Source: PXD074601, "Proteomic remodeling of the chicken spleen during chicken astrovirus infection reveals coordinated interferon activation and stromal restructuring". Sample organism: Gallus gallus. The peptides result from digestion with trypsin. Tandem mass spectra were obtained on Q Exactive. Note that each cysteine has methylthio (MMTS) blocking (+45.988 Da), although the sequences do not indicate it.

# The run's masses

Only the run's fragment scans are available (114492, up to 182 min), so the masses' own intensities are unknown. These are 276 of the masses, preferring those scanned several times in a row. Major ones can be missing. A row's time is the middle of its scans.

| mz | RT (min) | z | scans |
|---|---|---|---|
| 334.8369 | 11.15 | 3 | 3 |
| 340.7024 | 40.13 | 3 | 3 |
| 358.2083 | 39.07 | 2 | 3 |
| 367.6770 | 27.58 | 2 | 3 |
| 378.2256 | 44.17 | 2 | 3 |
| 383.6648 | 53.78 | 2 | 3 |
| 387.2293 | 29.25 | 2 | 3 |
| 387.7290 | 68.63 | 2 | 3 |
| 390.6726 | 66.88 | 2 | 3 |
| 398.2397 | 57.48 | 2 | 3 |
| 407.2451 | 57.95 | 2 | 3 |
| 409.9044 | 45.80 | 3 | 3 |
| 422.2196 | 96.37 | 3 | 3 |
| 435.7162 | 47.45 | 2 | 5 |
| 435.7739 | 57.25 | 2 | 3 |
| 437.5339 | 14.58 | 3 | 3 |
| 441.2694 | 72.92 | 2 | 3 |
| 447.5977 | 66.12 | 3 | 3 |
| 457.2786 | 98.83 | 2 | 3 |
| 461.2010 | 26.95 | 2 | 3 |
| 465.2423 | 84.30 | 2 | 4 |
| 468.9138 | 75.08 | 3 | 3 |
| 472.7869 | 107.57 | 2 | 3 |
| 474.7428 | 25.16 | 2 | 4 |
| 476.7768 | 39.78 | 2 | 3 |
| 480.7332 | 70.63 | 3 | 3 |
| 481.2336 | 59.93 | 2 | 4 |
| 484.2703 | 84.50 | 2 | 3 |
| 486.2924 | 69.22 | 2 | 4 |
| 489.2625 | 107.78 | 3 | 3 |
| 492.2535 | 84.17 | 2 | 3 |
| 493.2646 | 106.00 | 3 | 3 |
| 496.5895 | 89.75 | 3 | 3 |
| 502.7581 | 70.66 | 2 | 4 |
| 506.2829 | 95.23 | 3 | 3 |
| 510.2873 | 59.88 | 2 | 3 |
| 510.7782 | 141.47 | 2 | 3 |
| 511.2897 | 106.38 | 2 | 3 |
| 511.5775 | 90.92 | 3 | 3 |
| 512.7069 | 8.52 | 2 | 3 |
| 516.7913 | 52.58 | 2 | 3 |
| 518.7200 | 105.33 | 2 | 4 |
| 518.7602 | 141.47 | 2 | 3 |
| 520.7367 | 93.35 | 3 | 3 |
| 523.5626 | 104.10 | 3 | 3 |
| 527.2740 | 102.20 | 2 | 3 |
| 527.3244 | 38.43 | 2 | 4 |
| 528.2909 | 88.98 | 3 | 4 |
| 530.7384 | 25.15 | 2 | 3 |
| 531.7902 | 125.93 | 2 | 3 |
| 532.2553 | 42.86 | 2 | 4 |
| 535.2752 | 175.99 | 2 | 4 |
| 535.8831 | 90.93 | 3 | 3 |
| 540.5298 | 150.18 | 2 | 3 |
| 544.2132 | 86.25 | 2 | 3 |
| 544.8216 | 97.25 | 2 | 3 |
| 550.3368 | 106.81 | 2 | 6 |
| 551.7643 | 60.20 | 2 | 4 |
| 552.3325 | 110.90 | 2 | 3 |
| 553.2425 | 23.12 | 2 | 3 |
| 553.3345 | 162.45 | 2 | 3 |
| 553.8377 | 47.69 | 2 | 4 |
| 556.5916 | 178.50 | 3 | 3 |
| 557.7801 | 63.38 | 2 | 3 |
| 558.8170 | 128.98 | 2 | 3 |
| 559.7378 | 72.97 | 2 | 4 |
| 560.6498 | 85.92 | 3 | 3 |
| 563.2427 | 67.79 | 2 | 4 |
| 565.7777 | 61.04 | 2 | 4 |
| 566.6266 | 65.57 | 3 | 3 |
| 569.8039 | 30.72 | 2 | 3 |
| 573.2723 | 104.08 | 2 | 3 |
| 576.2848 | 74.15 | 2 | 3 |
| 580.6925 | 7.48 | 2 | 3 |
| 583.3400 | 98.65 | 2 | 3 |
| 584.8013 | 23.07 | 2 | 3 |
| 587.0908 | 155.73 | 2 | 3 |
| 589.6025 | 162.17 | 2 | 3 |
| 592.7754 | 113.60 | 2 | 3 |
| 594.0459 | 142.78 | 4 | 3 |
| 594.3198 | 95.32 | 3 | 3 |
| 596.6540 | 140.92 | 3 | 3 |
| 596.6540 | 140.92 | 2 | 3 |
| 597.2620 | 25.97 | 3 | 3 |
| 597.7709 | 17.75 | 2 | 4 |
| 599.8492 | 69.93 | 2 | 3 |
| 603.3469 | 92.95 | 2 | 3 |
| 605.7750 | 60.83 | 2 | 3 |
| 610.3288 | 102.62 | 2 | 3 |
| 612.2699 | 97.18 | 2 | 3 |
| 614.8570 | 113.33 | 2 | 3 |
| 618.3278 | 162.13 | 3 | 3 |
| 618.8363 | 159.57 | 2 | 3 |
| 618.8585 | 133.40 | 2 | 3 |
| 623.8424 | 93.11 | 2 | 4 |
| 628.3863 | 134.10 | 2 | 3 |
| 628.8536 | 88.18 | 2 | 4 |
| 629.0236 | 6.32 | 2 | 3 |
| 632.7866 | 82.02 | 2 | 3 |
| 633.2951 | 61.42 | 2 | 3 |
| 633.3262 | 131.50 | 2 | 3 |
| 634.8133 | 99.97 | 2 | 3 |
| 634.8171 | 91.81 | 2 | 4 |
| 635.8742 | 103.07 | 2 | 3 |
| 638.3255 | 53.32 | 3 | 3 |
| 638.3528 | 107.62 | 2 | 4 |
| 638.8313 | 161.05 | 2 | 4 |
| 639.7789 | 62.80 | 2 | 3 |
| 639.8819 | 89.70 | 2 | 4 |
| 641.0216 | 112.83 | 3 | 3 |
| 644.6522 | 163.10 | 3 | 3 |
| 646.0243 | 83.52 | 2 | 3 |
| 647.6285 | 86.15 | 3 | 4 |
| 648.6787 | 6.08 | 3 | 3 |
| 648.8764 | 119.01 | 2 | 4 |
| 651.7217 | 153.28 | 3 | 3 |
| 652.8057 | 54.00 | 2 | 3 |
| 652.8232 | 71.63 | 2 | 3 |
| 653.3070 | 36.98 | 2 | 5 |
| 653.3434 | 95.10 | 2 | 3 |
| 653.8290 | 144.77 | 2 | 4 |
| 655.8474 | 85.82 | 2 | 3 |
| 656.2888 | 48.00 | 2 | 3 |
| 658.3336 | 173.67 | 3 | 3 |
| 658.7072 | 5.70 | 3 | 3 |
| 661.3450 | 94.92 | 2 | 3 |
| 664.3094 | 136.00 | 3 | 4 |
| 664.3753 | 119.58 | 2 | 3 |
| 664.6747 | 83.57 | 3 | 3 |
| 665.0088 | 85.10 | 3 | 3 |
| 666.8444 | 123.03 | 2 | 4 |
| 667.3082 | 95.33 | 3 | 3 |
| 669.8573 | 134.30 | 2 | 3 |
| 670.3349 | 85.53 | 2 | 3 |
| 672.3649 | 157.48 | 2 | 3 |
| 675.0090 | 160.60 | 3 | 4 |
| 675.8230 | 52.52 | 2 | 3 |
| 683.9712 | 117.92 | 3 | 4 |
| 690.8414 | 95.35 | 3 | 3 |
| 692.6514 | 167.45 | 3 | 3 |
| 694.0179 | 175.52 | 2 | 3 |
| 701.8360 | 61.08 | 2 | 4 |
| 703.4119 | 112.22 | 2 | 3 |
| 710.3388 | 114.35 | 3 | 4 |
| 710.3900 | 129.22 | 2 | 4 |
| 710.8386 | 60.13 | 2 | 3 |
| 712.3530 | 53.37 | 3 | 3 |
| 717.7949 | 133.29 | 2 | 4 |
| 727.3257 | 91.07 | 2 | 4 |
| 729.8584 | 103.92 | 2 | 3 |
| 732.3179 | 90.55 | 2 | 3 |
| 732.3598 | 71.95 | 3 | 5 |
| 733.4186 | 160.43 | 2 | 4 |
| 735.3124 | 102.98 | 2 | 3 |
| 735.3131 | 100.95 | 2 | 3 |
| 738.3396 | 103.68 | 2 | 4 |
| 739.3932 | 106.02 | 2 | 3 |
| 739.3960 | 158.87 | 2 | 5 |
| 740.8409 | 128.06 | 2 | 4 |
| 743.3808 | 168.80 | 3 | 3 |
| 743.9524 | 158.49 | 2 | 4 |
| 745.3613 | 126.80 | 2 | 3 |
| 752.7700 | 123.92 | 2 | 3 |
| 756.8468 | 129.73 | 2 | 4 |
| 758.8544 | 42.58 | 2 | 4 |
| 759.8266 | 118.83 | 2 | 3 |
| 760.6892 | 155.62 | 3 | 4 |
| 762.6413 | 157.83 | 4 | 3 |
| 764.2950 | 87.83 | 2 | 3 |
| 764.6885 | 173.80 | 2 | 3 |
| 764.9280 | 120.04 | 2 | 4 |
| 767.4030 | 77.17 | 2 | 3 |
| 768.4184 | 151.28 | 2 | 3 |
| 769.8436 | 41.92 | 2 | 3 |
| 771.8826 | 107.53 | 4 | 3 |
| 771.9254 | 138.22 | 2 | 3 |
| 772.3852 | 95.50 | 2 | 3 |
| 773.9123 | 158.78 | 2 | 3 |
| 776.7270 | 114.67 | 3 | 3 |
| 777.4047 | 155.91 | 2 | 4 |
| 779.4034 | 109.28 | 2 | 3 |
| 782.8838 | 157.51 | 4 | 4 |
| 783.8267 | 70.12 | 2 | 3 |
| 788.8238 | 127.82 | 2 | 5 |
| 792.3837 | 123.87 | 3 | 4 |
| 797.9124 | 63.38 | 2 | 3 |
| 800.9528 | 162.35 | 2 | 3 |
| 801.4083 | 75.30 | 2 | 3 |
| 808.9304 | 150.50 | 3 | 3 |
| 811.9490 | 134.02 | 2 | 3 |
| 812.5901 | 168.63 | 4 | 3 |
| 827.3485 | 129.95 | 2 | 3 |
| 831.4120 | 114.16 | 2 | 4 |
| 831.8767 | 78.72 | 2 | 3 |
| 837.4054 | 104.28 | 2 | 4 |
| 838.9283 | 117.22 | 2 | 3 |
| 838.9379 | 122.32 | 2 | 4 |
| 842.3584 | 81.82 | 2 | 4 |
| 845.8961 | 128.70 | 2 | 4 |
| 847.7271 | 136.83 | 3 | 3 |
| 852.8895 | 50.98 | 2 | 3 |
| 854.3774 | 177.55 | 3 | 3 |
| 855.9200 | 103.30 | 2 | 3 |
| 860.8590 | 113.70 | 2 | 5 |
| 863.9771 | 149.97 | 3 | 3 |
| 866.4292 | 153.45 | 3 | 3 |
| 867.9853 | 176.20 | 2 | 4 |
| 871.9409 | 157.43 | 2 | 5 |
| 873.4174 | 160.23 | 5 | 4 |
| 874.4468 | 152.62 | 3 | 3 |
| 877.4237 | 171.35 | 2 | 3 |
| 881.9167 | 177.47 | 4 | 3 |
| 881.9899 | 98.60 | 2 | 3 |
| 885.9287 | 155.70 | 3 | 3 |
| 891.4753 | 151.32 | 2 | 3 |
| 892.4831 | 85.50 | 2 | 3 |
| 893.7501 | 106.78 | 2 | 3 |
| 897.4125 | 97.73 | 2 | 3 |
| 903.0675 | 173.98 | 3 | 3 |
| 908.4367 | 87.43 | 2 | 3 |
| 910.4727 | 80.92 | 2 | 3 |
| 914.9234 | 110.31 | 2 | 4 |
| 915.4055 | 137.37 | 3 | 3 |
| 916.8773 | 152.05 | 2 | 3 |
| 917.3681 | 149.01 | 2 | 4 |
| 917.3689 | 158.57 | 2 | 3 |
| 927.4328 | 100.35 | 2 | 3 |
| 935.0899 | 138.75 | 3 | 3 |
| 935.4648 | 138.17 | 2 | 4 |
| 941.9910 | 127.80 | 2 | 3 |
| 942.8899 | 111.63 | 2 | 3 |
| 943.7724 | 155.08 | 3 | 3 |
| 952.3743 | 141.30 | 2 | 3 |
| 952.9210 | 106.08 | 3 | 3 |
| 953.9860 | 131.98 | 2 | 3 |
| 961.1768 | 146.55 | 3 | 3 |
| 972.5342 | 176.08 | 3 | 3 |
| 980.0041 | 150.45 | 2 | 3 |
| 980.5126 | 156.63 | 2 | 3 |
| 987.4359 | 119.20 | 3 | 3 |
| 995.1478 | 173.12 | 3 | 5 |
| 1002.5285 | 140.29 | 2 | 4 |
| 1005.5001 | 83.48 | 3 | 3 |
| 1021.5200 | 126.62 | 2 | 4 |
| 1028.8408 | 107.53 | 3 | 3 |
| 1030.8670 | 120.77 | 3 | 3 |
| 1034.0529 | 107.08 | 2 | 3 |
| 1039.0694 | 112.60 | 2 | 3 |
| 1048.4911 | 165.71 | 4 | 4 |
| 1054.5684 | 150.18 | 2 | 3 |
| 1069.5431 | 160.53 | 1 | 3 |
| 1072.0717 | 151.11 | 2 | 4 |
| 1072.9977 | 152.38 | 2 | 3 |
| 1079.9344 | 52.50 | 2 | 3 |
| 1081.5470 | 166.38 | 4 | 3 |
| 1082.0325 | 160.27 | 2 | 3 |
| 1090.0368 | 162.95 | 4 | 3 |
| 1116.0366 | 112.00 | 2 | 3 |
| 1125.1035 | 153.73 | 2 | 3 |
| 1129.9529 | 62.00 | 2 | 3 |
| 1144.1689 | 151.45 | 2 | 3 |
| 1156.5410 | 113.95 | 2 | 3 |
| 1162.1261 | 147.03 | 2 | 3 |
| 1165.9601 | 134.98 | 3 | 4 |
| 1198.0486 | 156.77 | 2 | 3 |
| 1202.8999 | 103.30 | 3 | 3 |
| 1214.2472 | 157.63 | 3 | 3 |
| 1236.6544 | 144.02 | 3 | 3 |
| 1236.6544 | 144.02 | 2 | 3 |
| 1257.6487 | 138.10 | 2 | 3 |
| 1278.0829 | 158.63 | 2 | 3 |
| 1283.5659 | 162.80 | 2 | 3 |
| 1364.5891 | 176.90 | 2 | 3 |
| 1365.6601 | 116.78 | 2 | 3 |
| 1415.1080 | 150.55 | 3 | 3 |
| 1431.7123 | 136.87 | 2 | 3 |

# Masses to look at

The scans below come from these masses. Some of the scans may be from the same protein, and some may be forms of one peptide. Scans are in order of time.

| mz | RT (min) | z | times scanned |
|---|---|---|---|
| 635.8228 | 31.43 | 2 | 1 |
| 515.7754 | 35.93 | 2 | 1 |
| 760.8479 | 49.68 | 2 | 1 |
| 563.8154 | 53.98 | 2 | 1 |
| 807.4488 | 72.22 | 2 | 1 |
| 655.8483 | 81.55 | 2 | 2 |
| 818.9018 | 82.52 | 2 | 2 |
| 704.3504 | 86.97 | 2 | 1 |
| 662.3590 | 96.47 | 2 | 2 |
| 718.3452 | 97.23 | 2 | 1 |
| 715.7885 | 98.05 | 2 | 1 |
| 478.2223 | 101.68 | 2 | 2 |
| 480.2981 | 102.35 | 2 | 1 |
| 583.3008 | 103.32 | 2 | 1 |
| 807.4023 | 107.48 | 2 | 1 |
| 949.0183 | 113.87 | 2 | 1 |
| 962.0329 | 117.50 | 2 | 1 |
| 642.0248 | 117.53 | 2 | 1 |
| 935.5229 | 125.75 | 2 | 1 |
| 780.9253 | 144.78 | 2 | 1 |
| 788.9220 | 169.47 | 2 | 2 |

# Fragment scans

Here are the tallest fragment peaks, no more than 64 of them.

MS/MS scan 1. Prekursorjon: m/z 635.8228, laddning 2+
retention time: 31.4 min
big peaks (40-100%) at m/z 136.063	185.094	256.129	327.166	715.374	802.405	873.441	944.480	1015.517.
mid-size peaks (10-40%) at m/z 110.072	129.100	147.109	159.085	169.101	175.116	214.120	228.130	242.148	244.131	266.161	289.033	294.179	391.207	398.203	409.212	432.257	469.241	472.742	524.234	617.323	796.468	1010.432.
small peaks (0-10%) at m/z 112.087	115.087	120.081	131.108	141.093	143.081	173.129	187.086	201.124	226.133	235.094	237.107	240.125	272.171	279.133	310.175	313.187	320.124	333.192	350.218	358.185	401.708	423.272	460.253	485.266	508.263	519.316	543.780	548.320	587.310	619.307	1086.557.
Ion assignments:
y1: 175.116
y3: 432.257
y6: 715.374
y7: 802.405
y7 2+: 401.708
y8: 873.441
y9: 944.480
y9 2+: 472.742
y10: 1015.517
y10 2+: 508.263
y11: 1086.557
y11 2+: 543.780
b2: 185.094
b3: 256.129
b4: 327.166
b5: 398.203
b6: 469.241
internal-AA-CO: 115.087
internal-AA: 143.081
internal-AAA: 214.120
internal-DK: 244.131
immonium R-NH3: 112.087
Likeliest peptide: [+42.0106]-AAAAAASPADKER, 0.99

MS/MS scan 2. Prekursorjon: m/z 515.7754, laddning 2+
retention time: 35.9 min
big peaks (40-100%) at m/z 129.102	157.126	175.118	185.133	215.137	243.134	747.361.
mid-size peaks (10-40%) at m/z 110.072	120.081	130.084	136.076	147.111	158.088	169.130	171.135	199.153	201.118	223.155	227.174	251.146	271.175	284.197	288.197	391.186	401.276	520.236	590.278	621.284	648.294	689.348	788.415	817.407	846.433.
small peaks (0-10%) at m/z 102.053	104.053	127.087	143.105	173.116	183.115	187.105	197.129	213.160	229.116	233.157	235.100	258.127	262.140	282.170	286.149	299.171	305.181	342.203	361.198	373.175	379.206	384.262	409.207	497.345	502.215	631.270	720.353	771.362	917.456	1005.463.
Ion assignments:
y1: 147.111
y2: 262.140
y3: 391.186
y5: 590.278
y6: 689.348
y7: 788.415
y8: 917.456
b2: 243.134
b3: 342.203
y1-H2O: 129.102
y3-H2O: 373.175
y4-NH3: 502.215
a2: 215.137
internal-VAQ: 299.171
Likeliest peptide: LEVVAQEDK, 0.99

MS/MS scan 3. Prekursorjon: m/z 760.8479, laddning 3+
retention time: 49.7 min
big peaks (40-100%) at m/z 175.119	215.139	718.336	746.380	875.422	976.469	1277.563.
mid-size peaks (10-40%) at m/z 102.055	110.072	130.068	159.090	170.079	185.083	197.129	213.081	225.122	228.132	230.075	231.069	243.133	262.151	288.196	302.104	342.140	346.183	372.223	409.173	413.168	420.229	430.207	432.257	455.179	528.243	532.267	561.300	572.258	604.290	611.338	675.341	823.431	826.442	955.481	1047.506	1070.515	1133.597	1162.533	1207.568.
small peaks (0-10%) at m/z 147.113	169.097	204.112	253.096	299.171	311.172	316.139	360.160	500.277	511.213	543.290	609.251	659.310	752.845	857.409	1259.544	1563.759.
Ion assignments: no ion series assigned
Likeliest peptide: no confident match

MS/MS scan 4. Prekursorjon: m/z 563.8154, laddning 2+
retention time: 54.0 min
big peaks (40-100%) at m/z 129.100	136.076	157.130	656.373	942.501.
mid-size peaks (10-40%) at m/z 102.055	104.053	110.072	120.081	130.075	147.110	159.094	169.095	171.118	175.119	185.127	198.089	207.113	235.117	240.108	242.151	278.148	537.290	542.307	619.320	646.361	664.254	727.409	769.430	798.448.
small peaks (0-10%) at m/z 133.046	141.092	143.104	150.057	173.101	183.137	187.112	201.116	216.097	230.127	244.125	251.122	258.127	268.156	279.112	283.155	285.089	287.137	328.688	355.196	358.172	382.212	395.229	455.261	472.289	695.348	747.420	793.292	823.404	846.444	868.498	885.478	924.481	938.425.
Ion assignments:
y1: 175.119
y4: 472.289
y6: 656.373
y6 2+: 328.688
y7: 727.409
y8: 798.448
y9: 885.478
y10: 942.501
b2: 185.127
b3: 242.151
y4-NH3: 455.261
y10-H2O: 924.481
b5-H2O: 382.212
internal-GSA-H2O: 198.089
internal-GSA: 216.097
internal-GSAA: 287.137
internal-PSPL: 395.229
Likeliest peptide: ALGSAAPSPLSR, 0.99

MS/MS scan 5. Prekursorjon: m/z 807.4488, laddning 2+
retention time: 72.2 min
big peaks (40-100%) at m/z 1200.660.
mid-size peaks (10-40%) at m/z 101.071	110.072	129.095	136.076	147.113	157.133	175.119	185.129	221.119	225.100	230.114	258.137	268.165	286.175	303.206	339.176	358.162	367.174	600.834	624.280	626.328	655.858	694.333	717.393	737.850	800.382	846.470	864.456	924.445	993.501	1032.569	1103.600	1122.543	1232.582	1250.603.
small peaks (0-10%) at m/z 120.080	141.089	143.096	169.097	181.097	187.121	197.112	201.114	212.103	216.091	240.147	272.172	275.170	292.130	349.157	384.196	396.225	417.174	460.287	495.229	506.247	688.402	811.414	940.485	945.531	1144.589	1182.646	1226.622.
Ion assignments: no ion series assigned
Likeliest peptide: not identified

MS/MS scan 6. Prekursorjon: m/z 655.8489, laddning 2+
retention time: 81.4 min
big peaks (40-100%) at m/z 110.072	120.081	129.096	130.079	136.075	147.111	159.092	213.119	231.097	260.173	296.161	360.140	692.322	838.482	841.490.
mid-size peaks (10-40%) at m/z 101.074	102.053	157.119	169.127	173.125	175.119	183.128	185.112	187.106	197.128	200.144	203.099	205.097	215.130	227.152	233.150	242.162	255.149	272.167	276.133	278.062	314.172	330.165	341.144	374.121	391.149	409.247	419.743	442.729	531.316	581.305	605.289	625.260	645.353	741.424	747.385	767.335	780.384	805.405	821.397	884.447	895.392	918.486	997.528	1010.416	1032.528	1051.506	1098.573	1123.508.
Ion assignments:
y1: 147.111
y5: 531.316
y7: 747.385
y8: 884.447
y8 2+: 442.729
y9: 997.528
y10: 1098.573
b3: 314.172
b7: 780.384
b10: 1051.506
b3-H2O: 296.161
b4-H2O: 409.247
b9-H2O: 918.486
immonium H: 110.072
Likeliest peptide: [+42.0106]-AVTLHTDVGDIK, 0.99

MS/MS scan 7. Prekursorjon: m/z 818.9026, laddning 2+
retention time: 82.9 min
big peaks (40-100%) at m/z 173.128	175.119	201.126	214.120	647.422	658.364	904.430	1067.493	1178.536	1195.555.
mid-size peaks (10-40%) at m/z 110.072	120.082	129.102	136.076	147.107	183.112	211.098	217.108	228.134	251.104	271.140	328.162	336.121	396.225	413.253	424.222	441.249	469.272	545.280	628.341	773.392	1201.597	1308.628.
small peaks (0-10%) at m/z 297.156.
Ion assignments:
y1: 175.119
y4: 545.280
y5: 658.364
y6: 773.392
y7: 904.430
y8: 1067.493
y9: 1195.555
y10: 1308.628
b3: 214.120
b4: 328.162
b5: 441.249
y9-NH3: 1178.536
b5-NH3: 424.222
a5: 413.253
internal-NI: 228.134
internal-GVN: 271.140
immonium Y: 136.076
Likeliest peptide: GGVNIQYMDLQQNR at M+1, 0.99

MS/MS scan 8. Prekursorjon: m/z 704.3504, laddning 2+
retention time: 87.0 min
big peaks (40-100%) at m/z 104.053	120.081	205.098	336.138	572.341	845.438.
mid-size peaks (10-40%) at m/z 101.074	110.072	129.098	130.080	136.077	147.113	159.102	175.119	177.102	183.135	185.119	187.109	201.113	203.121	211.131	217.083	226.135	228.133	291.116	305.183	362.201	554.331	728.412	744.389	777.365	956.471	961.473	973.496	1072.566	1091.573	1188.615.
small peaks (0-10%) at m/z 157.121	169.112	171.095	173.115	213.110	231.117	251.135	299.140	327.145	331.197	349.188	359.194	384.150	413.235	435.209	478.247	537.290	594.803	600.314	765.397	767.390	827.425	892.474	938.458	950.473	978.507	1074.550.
Ion assignments:
y1: 147.113
y3: 305.183
y4: 362.201
y6: 572.341
y8: 744.389
y9: 845.438
y10: 973.496
y11: 1072.566
b2: 205.098
b3: 336.138
b4: 435.209
y2-NH3: 187.109
y6-H2O: 554.331
y9-H2O: 827.425
y10-NH3: 956.471
y10-H2O 2+: 478.247
a2: 177.102
internal-MV-CO: 203.121
internal-VQ: 228.133
internal-MV: 231.117
immonium M: 104.053
immonium F: 120.081
Likeliest peptide: GFMVQTGDPLGTGK, 0.99

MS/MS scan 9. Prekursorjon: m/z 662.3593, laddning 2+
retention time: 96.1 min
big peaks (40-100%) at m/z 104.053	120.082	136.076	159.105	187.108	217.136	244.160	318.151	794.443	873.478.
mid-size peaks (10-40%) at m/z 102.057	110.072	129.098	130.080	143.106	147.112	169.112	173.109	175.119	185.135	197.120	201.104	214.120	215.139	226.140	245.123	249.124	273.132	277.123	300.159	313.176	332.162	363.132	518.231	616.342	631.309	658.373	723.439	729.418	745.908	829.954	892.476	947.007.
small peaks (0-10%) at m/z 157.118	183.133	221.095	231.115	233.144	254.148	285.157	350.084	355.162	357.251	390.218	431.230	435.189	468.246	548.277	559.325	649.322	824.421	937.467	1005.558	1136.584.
Ion assignments:
y1: 147.112
y3: 357.251
y6: 658.373
y7: 729.418
y8: 892.476
y9: 1005.558
y10: 1136.584
b2: 187.108
b3: 318.151
b4: 431.230
internal-YAAE: 435.189
immonium M: 104.053
immonium Y: 136.076
Likeliest peptide: SVMLYAAETIPK at M+1, 0.99

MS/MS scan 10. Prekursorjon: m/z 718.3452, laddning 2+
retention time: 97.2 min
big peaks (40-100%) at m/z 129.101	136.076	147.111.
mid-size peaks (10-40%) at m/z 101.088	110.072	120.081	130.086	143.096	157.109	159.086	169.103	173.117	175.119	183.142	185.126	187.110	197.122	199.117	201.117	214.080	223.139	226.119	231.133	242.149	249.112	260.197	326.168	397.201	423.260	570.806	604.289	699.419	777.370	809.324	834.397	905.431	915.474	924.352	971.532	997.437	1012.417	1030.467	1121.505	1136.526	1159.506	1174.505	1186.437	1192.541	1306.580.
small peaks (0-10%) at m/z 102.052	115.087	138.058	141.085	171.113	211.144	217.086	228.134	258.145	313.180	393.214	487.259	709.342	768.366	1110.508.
Ion assignments:
y1: 147.111
y2: 260.197
y3: 423.260
y8: 1030.467
y9: 1159.506
y10: 1306.580
b8: 1012.417
y1-H2O: 129.101
y1-NH3: 130.086
immonium F: 120.081
immonium Y: 136.076
Likeliest peptide: KFEDEFSEYLK at M+1, 0.99

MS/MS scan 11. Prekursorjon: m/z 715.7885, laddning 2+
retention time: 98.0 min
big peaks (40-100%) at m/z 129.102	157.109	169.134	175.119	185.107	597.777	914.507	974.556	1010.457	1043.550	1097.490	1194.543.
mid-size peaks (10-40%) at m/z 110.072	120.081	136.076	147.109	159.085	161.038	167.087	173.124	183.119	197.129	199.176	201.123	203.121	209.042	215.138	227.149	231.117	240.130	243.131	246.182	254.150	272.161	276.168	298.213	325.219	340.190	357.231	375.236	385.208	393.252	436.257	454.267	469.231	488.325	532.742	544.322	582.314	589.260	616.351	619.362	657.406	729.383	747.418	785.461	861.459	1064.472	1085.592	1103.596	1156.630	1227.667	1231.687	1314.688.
Ion assignments:
y1: 175.119
y2: 276.168
y3: 375.236
y4: 488.325
y5: 619.362
y6: 747.418
y7: 861.459
y8: 1010.457
y9: 1097.490
y10: 1194.543
y10 2+: 597.777
y1-H2O: 157.109
y3-H2O: 357.231
y10-NH3 2+: 589.260
a2: 209.042
Likeliest peptide: SCPSCNQMIVTR, 0.99

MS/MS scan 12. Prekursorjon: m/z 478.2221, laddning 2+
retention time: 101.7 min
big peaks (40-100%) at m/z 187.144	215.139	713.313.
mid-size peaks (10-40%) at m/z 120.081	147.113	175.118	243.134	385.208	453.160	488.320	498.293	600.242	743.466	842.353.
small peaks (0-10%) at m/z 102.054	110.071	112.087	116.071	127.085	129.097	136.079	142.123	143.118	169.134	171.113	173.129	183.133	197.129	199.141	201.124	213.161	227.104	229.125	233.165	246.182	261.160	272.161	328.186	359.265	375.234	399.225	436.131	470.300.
Ion assignments:
y1: 175.118
y3: 453.160
y5: 713.313
y6: 842.353
b2: 243.134
y3-NH3: 436.131
a2: 215.139
immonium E: 102.054
immonium R-NH3: 112.087
immonium F: 120.081
Likeliest peptide: IELFCER, 0.90

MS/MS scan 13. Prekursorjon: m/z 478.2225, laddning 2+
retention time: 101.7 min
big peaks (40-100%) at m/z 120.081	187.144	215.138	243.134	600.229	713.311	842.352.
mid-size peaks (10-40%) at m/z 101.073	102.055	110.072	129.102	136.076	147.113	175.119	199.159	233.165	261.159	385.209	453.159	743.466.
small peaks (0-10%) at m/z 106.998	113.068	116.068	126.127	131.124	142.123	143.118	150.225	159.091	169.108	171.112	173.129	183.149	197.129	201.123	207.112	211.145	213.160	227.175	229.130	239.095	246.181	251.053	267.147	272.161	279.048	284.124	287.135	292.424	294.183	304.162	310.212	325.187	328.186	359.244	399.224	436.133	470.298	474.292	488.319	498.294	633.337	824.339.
The same precursor as scan 12 and at about the same time. The peaks in common include that scan's b2, y1, y3, y5 and y6.
Ion assignments:
y1: 175.119
y2: 304.162
y3: 453.159
y4: 600.229
y5: 713.311
y6: 842.352
b2: 243.134
y2-NH3: 287.135
y3-NH3: 436.133
y6-H2O: 824.339
a2: 215.138
internal-LF-CO: 233.165
internal-CE-CO: 251.053
internal-LF: 261.159
internal-CE: 279.048
immonium E: 102.055
immonium F: 120.081
Likeliest peptide: IELFCER, 0.99

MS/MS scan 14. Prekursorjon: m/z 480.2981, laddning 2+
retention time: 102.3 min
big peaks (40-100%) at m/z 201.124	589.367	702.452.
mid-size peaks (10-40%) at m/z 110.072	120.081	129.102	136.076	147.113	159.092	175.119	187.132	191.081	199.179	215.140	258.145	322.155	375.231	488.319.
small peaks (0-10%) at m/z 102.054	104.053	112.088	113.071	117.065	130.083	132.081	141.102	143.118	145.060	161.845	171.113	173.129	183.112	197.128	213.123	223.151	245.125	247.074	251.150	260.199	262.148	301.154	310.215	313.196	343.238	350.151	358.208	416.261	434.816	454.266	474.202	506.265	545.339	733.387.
Ion assignments:
y1: 175.119
y2: 262.148
y3: 375.231
y4: 488.319
y5: 589.367
y6: 702.452
b2: 145.060
b3: 258.145
y2-NH3: 245.125
y3-NH3: 358.208
b5-H2O: 454.266
a2: 117.065
internal-GL-CO: 143.118
internal-GL: 171.113
internal-LS-CO: 173.129
internal-LS-H2O: 183.112
internal-IT-H2O: 197.128
internal-LS: 201.124
internal-IT: 215.140
immonium R-NH3: 112.088
Likeliest peptide: SGLITILSR, 0.99

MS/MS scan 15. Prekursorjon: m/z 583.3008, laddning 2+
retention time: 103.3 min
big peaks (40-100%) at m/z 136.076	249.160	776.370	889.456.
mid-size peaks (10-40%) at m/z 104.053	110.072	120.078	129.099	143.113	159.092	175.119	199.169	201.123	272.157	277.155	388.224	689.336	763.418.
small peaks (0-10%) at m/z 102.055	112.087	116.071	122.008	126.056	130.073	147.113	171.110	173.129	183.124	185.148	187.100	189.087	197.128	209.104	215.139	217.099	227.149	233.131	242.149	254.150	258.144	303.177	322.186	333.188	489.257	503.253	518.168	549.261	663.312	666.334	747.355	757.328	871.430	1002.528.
Ion assignments:
y1: 175.119
y3: 388.224
y4: 503.253
y5: 689.336
y6: 776.370
y7: 889.456
y8: 1002.528
b2: 277.155
y7-H2O: 871.430
a2: 249.160
internal-LS-CO: 173.129
internal-LS: 201.123
immonium R-NH3: 112.087
immonium Y: 136.076
immonium W: 159.092
Likeliest peptide: YILSWDVNR, 0.99

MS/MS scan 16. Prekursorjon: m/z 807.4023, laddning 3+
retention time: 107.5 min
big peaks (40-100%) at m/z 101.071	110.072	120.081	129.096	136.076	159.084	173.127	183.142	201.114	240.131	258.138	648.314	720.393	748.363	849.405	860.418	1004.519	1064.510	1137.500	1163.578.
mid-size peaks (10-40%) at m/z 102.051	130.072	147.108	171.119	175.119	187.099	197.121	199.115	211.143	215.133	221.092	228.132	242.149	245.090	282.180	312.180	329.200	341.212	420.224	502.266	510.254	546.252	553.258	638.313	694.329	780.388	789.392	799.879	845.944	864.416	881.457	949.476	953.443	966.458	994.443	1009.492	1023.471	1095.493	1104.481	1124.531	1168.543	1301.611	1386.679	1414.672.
Ion assignments:
y4: 510.254
y6: 720.393
y13 2+: 789.392
y14 2+: 845.944
y15 2+: 881.457
y13-H2O 2+: 780.388
b19-NH3 2+: 1064.510
a2: 173.127
immonium Q: 101.071
immonium F: 120.081
Likeliest peptide: SIQSNEALQNDLQMKPISFEK, 0.40 or TGELPEREPEYIPWTASSSLR at M+2, 0.25

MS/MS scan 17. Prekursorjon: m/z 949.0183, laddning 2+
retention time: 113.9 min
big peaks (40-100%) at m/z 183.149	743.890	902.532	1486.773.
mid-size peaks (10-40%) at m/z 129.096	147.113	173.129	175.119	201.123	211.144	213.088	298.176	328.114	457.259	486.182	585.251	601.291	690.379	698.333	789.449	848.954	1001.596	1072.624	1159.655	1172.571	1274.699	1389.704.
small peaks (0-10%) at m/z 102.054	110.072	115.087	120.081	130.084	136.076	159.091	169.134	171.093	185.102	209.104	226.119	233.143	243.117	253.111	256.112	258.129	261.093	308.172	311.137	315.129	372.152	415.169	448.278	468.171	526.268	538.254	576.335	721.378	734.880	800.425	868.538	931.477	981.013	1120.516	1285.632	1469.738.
Ion assignments:
y1: 147.113
y4: 448.278
y5: 576.335
y6: 690.379
y7: 789.449
y8: 902.532
y9: 1001.596
y10: 1072.624
y11: 1159.655
y12: 1274.699
y13: 1389.704
y14: 1486.773
y14 2+: 743.890
y15 2+: 800.425
y16 2+: 848.954
b2: 201.123
b3: 298.176
y1-NH3: 130.084
y14-NH3: 1469.738
y14-H2O 2+: 734.880
a2: 173.129
internal-LP-CO: 183.149
internal-LP: 211.144
internal-PD: 213.088
internal-PDD: 328.114
internal-PDDSA: 486.182
internal-PLPDD: 538.254
internal-PDDSAV: 585.251
Likeliest peptide: SLPLPDDSAVLVNQSTLK, 0.99

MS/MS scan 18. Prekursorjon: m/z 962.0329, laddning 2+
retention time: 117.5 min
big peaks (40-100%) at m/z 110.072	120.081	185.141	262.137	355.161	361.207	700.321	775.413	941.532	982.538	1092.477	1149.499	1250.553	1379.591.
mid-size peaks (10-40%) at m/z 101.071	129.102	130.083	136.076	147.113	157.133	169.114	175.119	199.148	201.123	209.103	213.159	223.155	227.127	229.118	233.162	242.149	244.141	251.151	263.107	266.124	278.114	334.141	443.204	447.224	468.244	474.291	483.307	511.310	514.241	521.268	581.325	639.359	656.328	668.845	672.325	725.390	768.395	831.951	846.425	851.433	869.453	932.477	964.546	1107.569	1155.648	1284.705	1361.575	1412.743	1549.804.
Ion assignments:
y1: 147.113
y2: 262.137
y3: 361.207
y4: 474.291
y8: 941.532
y10: 1155.648
y11: 1284.705
y12: 1412.743
y13: 1549.804
y13 2+: 775.413
y14 2+: 831.951
b4: 511.310
b5: 639.359
b6: 768.395
b7: 869.453
b8: 982.538
b11 2+: 668.845
b12 2+: 725.390
y1-H2O: 129.102
b7-H2O: 851.433
a2: 233.162
a4: 483.307
internal-LV: 213.159
internal-LH-CO: 223.155
internal-QL: 242.149
internal-LH: 251.151
internal-HQ: 266.124
internal-PEQ: 355.161
internal-LPEQ: 468.244
internal-PEQLL: 581.325
immonium Q: 101.071
immonium H: 110.072
immonium F: 120.081
Likeliest peptide: FLLHQETLPEQLLVDK, 0.99
Probable co-eluting peptide: LAFDVETGPCPVETSGTR [z=2] - y1 175.119, b4 447.224, y5 521.268, y8 846.425, y10 1092.477, y11 1149.499, y12 1250.553, y13 1379.591

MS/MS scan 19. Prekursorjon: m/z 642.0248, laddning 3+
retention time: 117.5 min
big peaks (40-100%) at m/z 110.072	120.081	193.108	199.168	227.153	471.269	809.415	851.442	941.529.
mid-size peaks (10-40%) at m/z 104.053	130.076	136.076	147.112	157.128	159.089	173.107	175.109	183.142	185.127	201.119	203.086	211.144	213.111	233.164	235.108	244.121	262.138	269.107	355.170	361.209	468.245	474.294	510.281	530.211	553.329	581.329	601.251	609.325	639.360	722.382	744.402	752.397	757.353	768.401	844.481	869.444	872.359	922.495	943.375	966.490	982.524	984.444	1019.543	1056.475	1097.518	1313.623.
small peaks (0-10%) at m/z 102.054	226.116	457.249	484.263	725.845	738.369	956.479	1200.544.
Ion assignments:
y1: 147.112
y2: 262.138
y3: 361.209
y4: 474.294
y7: 844.481
y8: 941.529
y8 2+: 471.269
b5: 639.360
b6: 768.401
b7: 869.444
b8: 982.524
b7-H2O: 851.442
a2: 233.164
internal-LPEQ: 468.245
internal-PEQLL: 581.329
immonium E: 102.054
immonium H: 110.072
immonium F: 120.081
Likeliest peptide: FLLHQETLPEQLLVDK at M+1, 0.99

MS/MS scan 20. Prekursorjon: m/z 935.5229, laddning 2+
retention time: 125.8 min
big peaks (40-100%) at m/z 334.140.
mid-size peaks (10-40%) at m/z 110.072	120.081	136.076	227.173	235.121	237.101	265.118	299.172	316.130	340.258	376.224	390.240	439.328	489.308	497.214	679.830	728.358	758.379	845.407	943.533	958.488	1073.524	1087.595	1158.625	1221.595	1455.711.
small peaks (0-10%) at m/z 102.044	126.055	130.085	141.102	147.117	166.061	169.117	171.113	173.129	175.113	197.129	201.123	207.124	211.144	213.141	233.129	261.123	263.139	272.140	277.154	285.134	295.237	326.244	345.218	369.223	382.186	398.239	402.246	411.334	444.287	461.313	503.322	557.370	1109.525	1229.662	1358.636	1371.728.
Ion assignments:
y3: 345.218
y9: 943.533
y11: 1087.595
y12: 1158.625
y13: 1229.662
y15: 1371.728
b3: 299.172
b4: 398.239
immonium F: 120.081
Likeliest peptide: NLAVVAAAAGSPGLFSPVAR at M+2, 0.75

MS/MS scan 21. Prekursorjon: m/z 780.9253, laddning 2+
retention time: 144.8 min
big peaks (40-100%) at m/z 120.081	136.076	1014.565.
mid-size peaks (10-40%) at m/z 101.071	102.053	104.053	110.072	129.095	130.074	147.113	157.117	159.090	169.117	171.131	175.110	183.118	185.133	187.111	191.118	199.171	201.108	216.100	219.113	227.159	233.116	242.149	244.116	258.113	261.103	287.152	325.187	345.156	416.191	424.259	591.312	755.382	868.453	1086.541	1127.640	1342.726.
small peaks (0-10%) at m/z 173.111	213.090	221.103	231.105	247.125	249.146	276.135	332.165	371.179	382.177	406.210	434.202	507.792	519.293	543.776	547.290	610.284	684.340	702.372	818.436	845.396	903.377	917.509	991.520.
Ion assignments:
y1: 147.113
y5: 591.312
y7: 818.436
y8: 917.509
y9: 1014.565
y9 2+: 507.792
y10: 1127.640
y13: 1342.726
b2: 219.113
b3: 276.135
b5: 434.202
b6: 547.290
b4-H2O: 345.156
b5-H2O: 416.191
a2: 191.118
a5: 406.210
a6: 519.293
internal-PVQ: 325.187
internal-PVQVME: 684.340
immonium Q: 101.071
immonium E: 102.053
immonium M: 104.053
immonium F: 120.081
Likeliest peptide: AFGSALPVQVMEALK, 0.99

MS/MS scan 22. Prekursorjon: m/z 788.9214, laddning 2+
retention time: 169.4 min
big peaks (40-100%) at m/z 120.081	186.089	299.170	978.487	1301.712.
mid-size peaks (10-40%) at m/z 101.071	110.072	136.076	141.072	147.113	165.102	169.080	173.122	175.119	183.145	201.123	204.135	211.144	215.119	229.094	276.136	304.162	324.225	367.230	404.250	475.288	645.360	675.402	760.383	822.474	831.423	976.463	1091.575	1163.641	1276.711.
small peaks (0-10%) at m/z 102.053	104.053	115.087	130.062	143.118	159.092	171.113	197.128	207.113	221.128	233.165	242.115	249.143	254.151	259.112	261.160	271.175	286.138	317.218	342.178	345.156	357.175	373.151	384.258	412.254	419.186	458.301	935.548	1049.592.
Ion assignments:
y1: 175.119
y2: 304.162
y3: 419.186
y5: 645.360
y6: 760.383
y7: 831.423
y8: 978.487
y9: 1091.575
y11: 1301.712
b2: 276.136
b2-NH3: 259.112
immonium Q: 101.071
immonium F: 120.081
Likeliest peptide: FQPLLFADLLDER, 0.99

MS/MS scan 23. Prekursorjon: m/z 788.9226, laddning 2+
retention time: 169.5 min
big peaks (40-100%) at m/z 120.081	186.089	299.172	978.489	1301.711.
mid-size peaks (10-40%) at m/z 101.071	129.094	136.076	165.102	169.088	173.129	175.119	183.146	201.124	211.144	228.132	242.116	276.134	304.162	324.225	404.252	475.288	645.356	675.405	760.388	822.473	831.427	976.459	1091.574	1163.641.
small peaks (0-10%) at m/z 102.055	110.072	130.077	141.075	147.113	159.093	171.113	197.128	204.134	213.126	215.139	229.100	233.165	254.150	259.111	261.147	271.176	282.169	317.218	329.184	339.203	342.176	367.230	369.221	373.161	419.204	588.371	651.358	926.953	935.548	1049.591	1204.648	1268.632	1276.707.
Same precursor as scan 22 and at about the same time. Recurring here: that scan's y1, y2, y5, y6, y7, y8, y9 and y11.
Ion assignments:
y1: 175.119
y2: 304.162
y5: 645.356
y6: 760.388
y7: 831.427
y8: 978.489
y9: 1091.574
y10: 1204.648
y11: 1301.711
y11 2+: 651.358
b2: 276.134
b2-NH3: 259.111
internal-PL: 211.144
internal-QPL: 339.203
immonium Q: 101.071
immonium E: 102.055
immonium F: 120.081
Likeliest peptide: FQPLLFADLLDER, 0.99

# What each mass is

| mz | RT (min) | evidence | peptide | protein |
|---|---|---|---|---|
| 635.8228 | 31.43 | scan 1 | [+42.0106]-AAAAAASPADKER | SRP19 |
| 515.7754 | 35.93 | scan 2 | LEVVAQEDK | NUP133 |
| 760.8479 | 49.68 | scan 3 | unlabelled | - |
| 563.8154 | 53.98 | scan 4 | ALGSAAPSPLSR | NUP133 |
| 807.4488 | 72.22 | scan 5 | unlabelled | - |
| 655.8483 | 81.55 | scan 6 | [+42.0106]-AVTLHTDVGDIK | PPIL3 |
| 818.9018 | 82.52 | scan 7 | GGVNIQYMDLQQNR at M+1 | NUP133 |
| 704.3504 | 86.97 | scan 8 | GFMVQTGDPLGTGK | PPIL3 |
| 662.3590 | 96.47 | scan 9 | SVMLYAAETIPK at M+1 | SRP19 |
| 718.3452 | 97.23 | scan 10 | KFEDEFSEYLK at M+1 | PPIL3 |
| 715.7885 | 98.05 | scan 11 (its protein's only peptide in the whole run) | SCPSCNQMIVTR | LITAF (rests on one peptide) |
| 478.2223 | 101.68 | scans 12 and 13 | IELFCER | PPIL3 |
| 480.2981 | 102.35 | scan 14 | SGLITILSR | NUP133 |
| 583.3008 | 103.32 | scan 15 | YILSWDVNR | NUP133 |
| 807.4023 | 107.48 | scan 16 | SIQSNEALQNDLQMKPISFEK (only a guess) | - |
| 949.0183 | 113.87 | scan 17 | SLPLPDDSAVLVNQSTLK | UTP4 |
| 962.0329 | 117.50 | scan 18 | FLLHQETLPEQLLVDK | NUP133 |
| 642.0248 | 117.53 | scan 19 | FLLHQETLPEQLLVDK at M+1 | NUP133 |
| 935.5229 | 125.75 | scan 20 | NLAVVAAAAGSPGLFSPVAR at M+2 (uncertain) | NUP133, if the peptide is right |
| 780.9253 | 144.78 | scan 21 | AFGSALPVQVMEALK | NUP133 |
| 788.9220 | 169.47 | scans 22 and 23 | FQPLLFADLLDER | a variant or close relative of UTP4 |

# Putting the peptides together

- Scans 1 and 9: 2 peptides of Signal recognition particle 19 kDa protein (SRP19, A0A8V0XT91). These scans cover residues 2-14 and 103-114 of its 173 residues.
- Scans 2, 4, 7, 14, 15, 18, 19 and 21: 7 peptides of Nuclear pore complex protein Nup133 (NUP133, A0A8V0Y4X5). These scans cover residues 46-57, 112-126, 334-342, 364-377, 496-504, 538-546 and 1026-1041 of its 1181 residues. Scan 20 may belong here too.
- Scans 6, 8, 10, 12 and 13: 4 peptides of Peptidyl-prolyl cis-trans isomerase-like 3 (PPIL3, Q5ZLV2). These scans cover residues 2-20, 48-61 and 70-80 of its 161 residues.
- Scans 17, 22 and 23: 2 peptides of UTP4 small subunit processome component (UTP4, A0A8V0XWI9) or of its close relatives.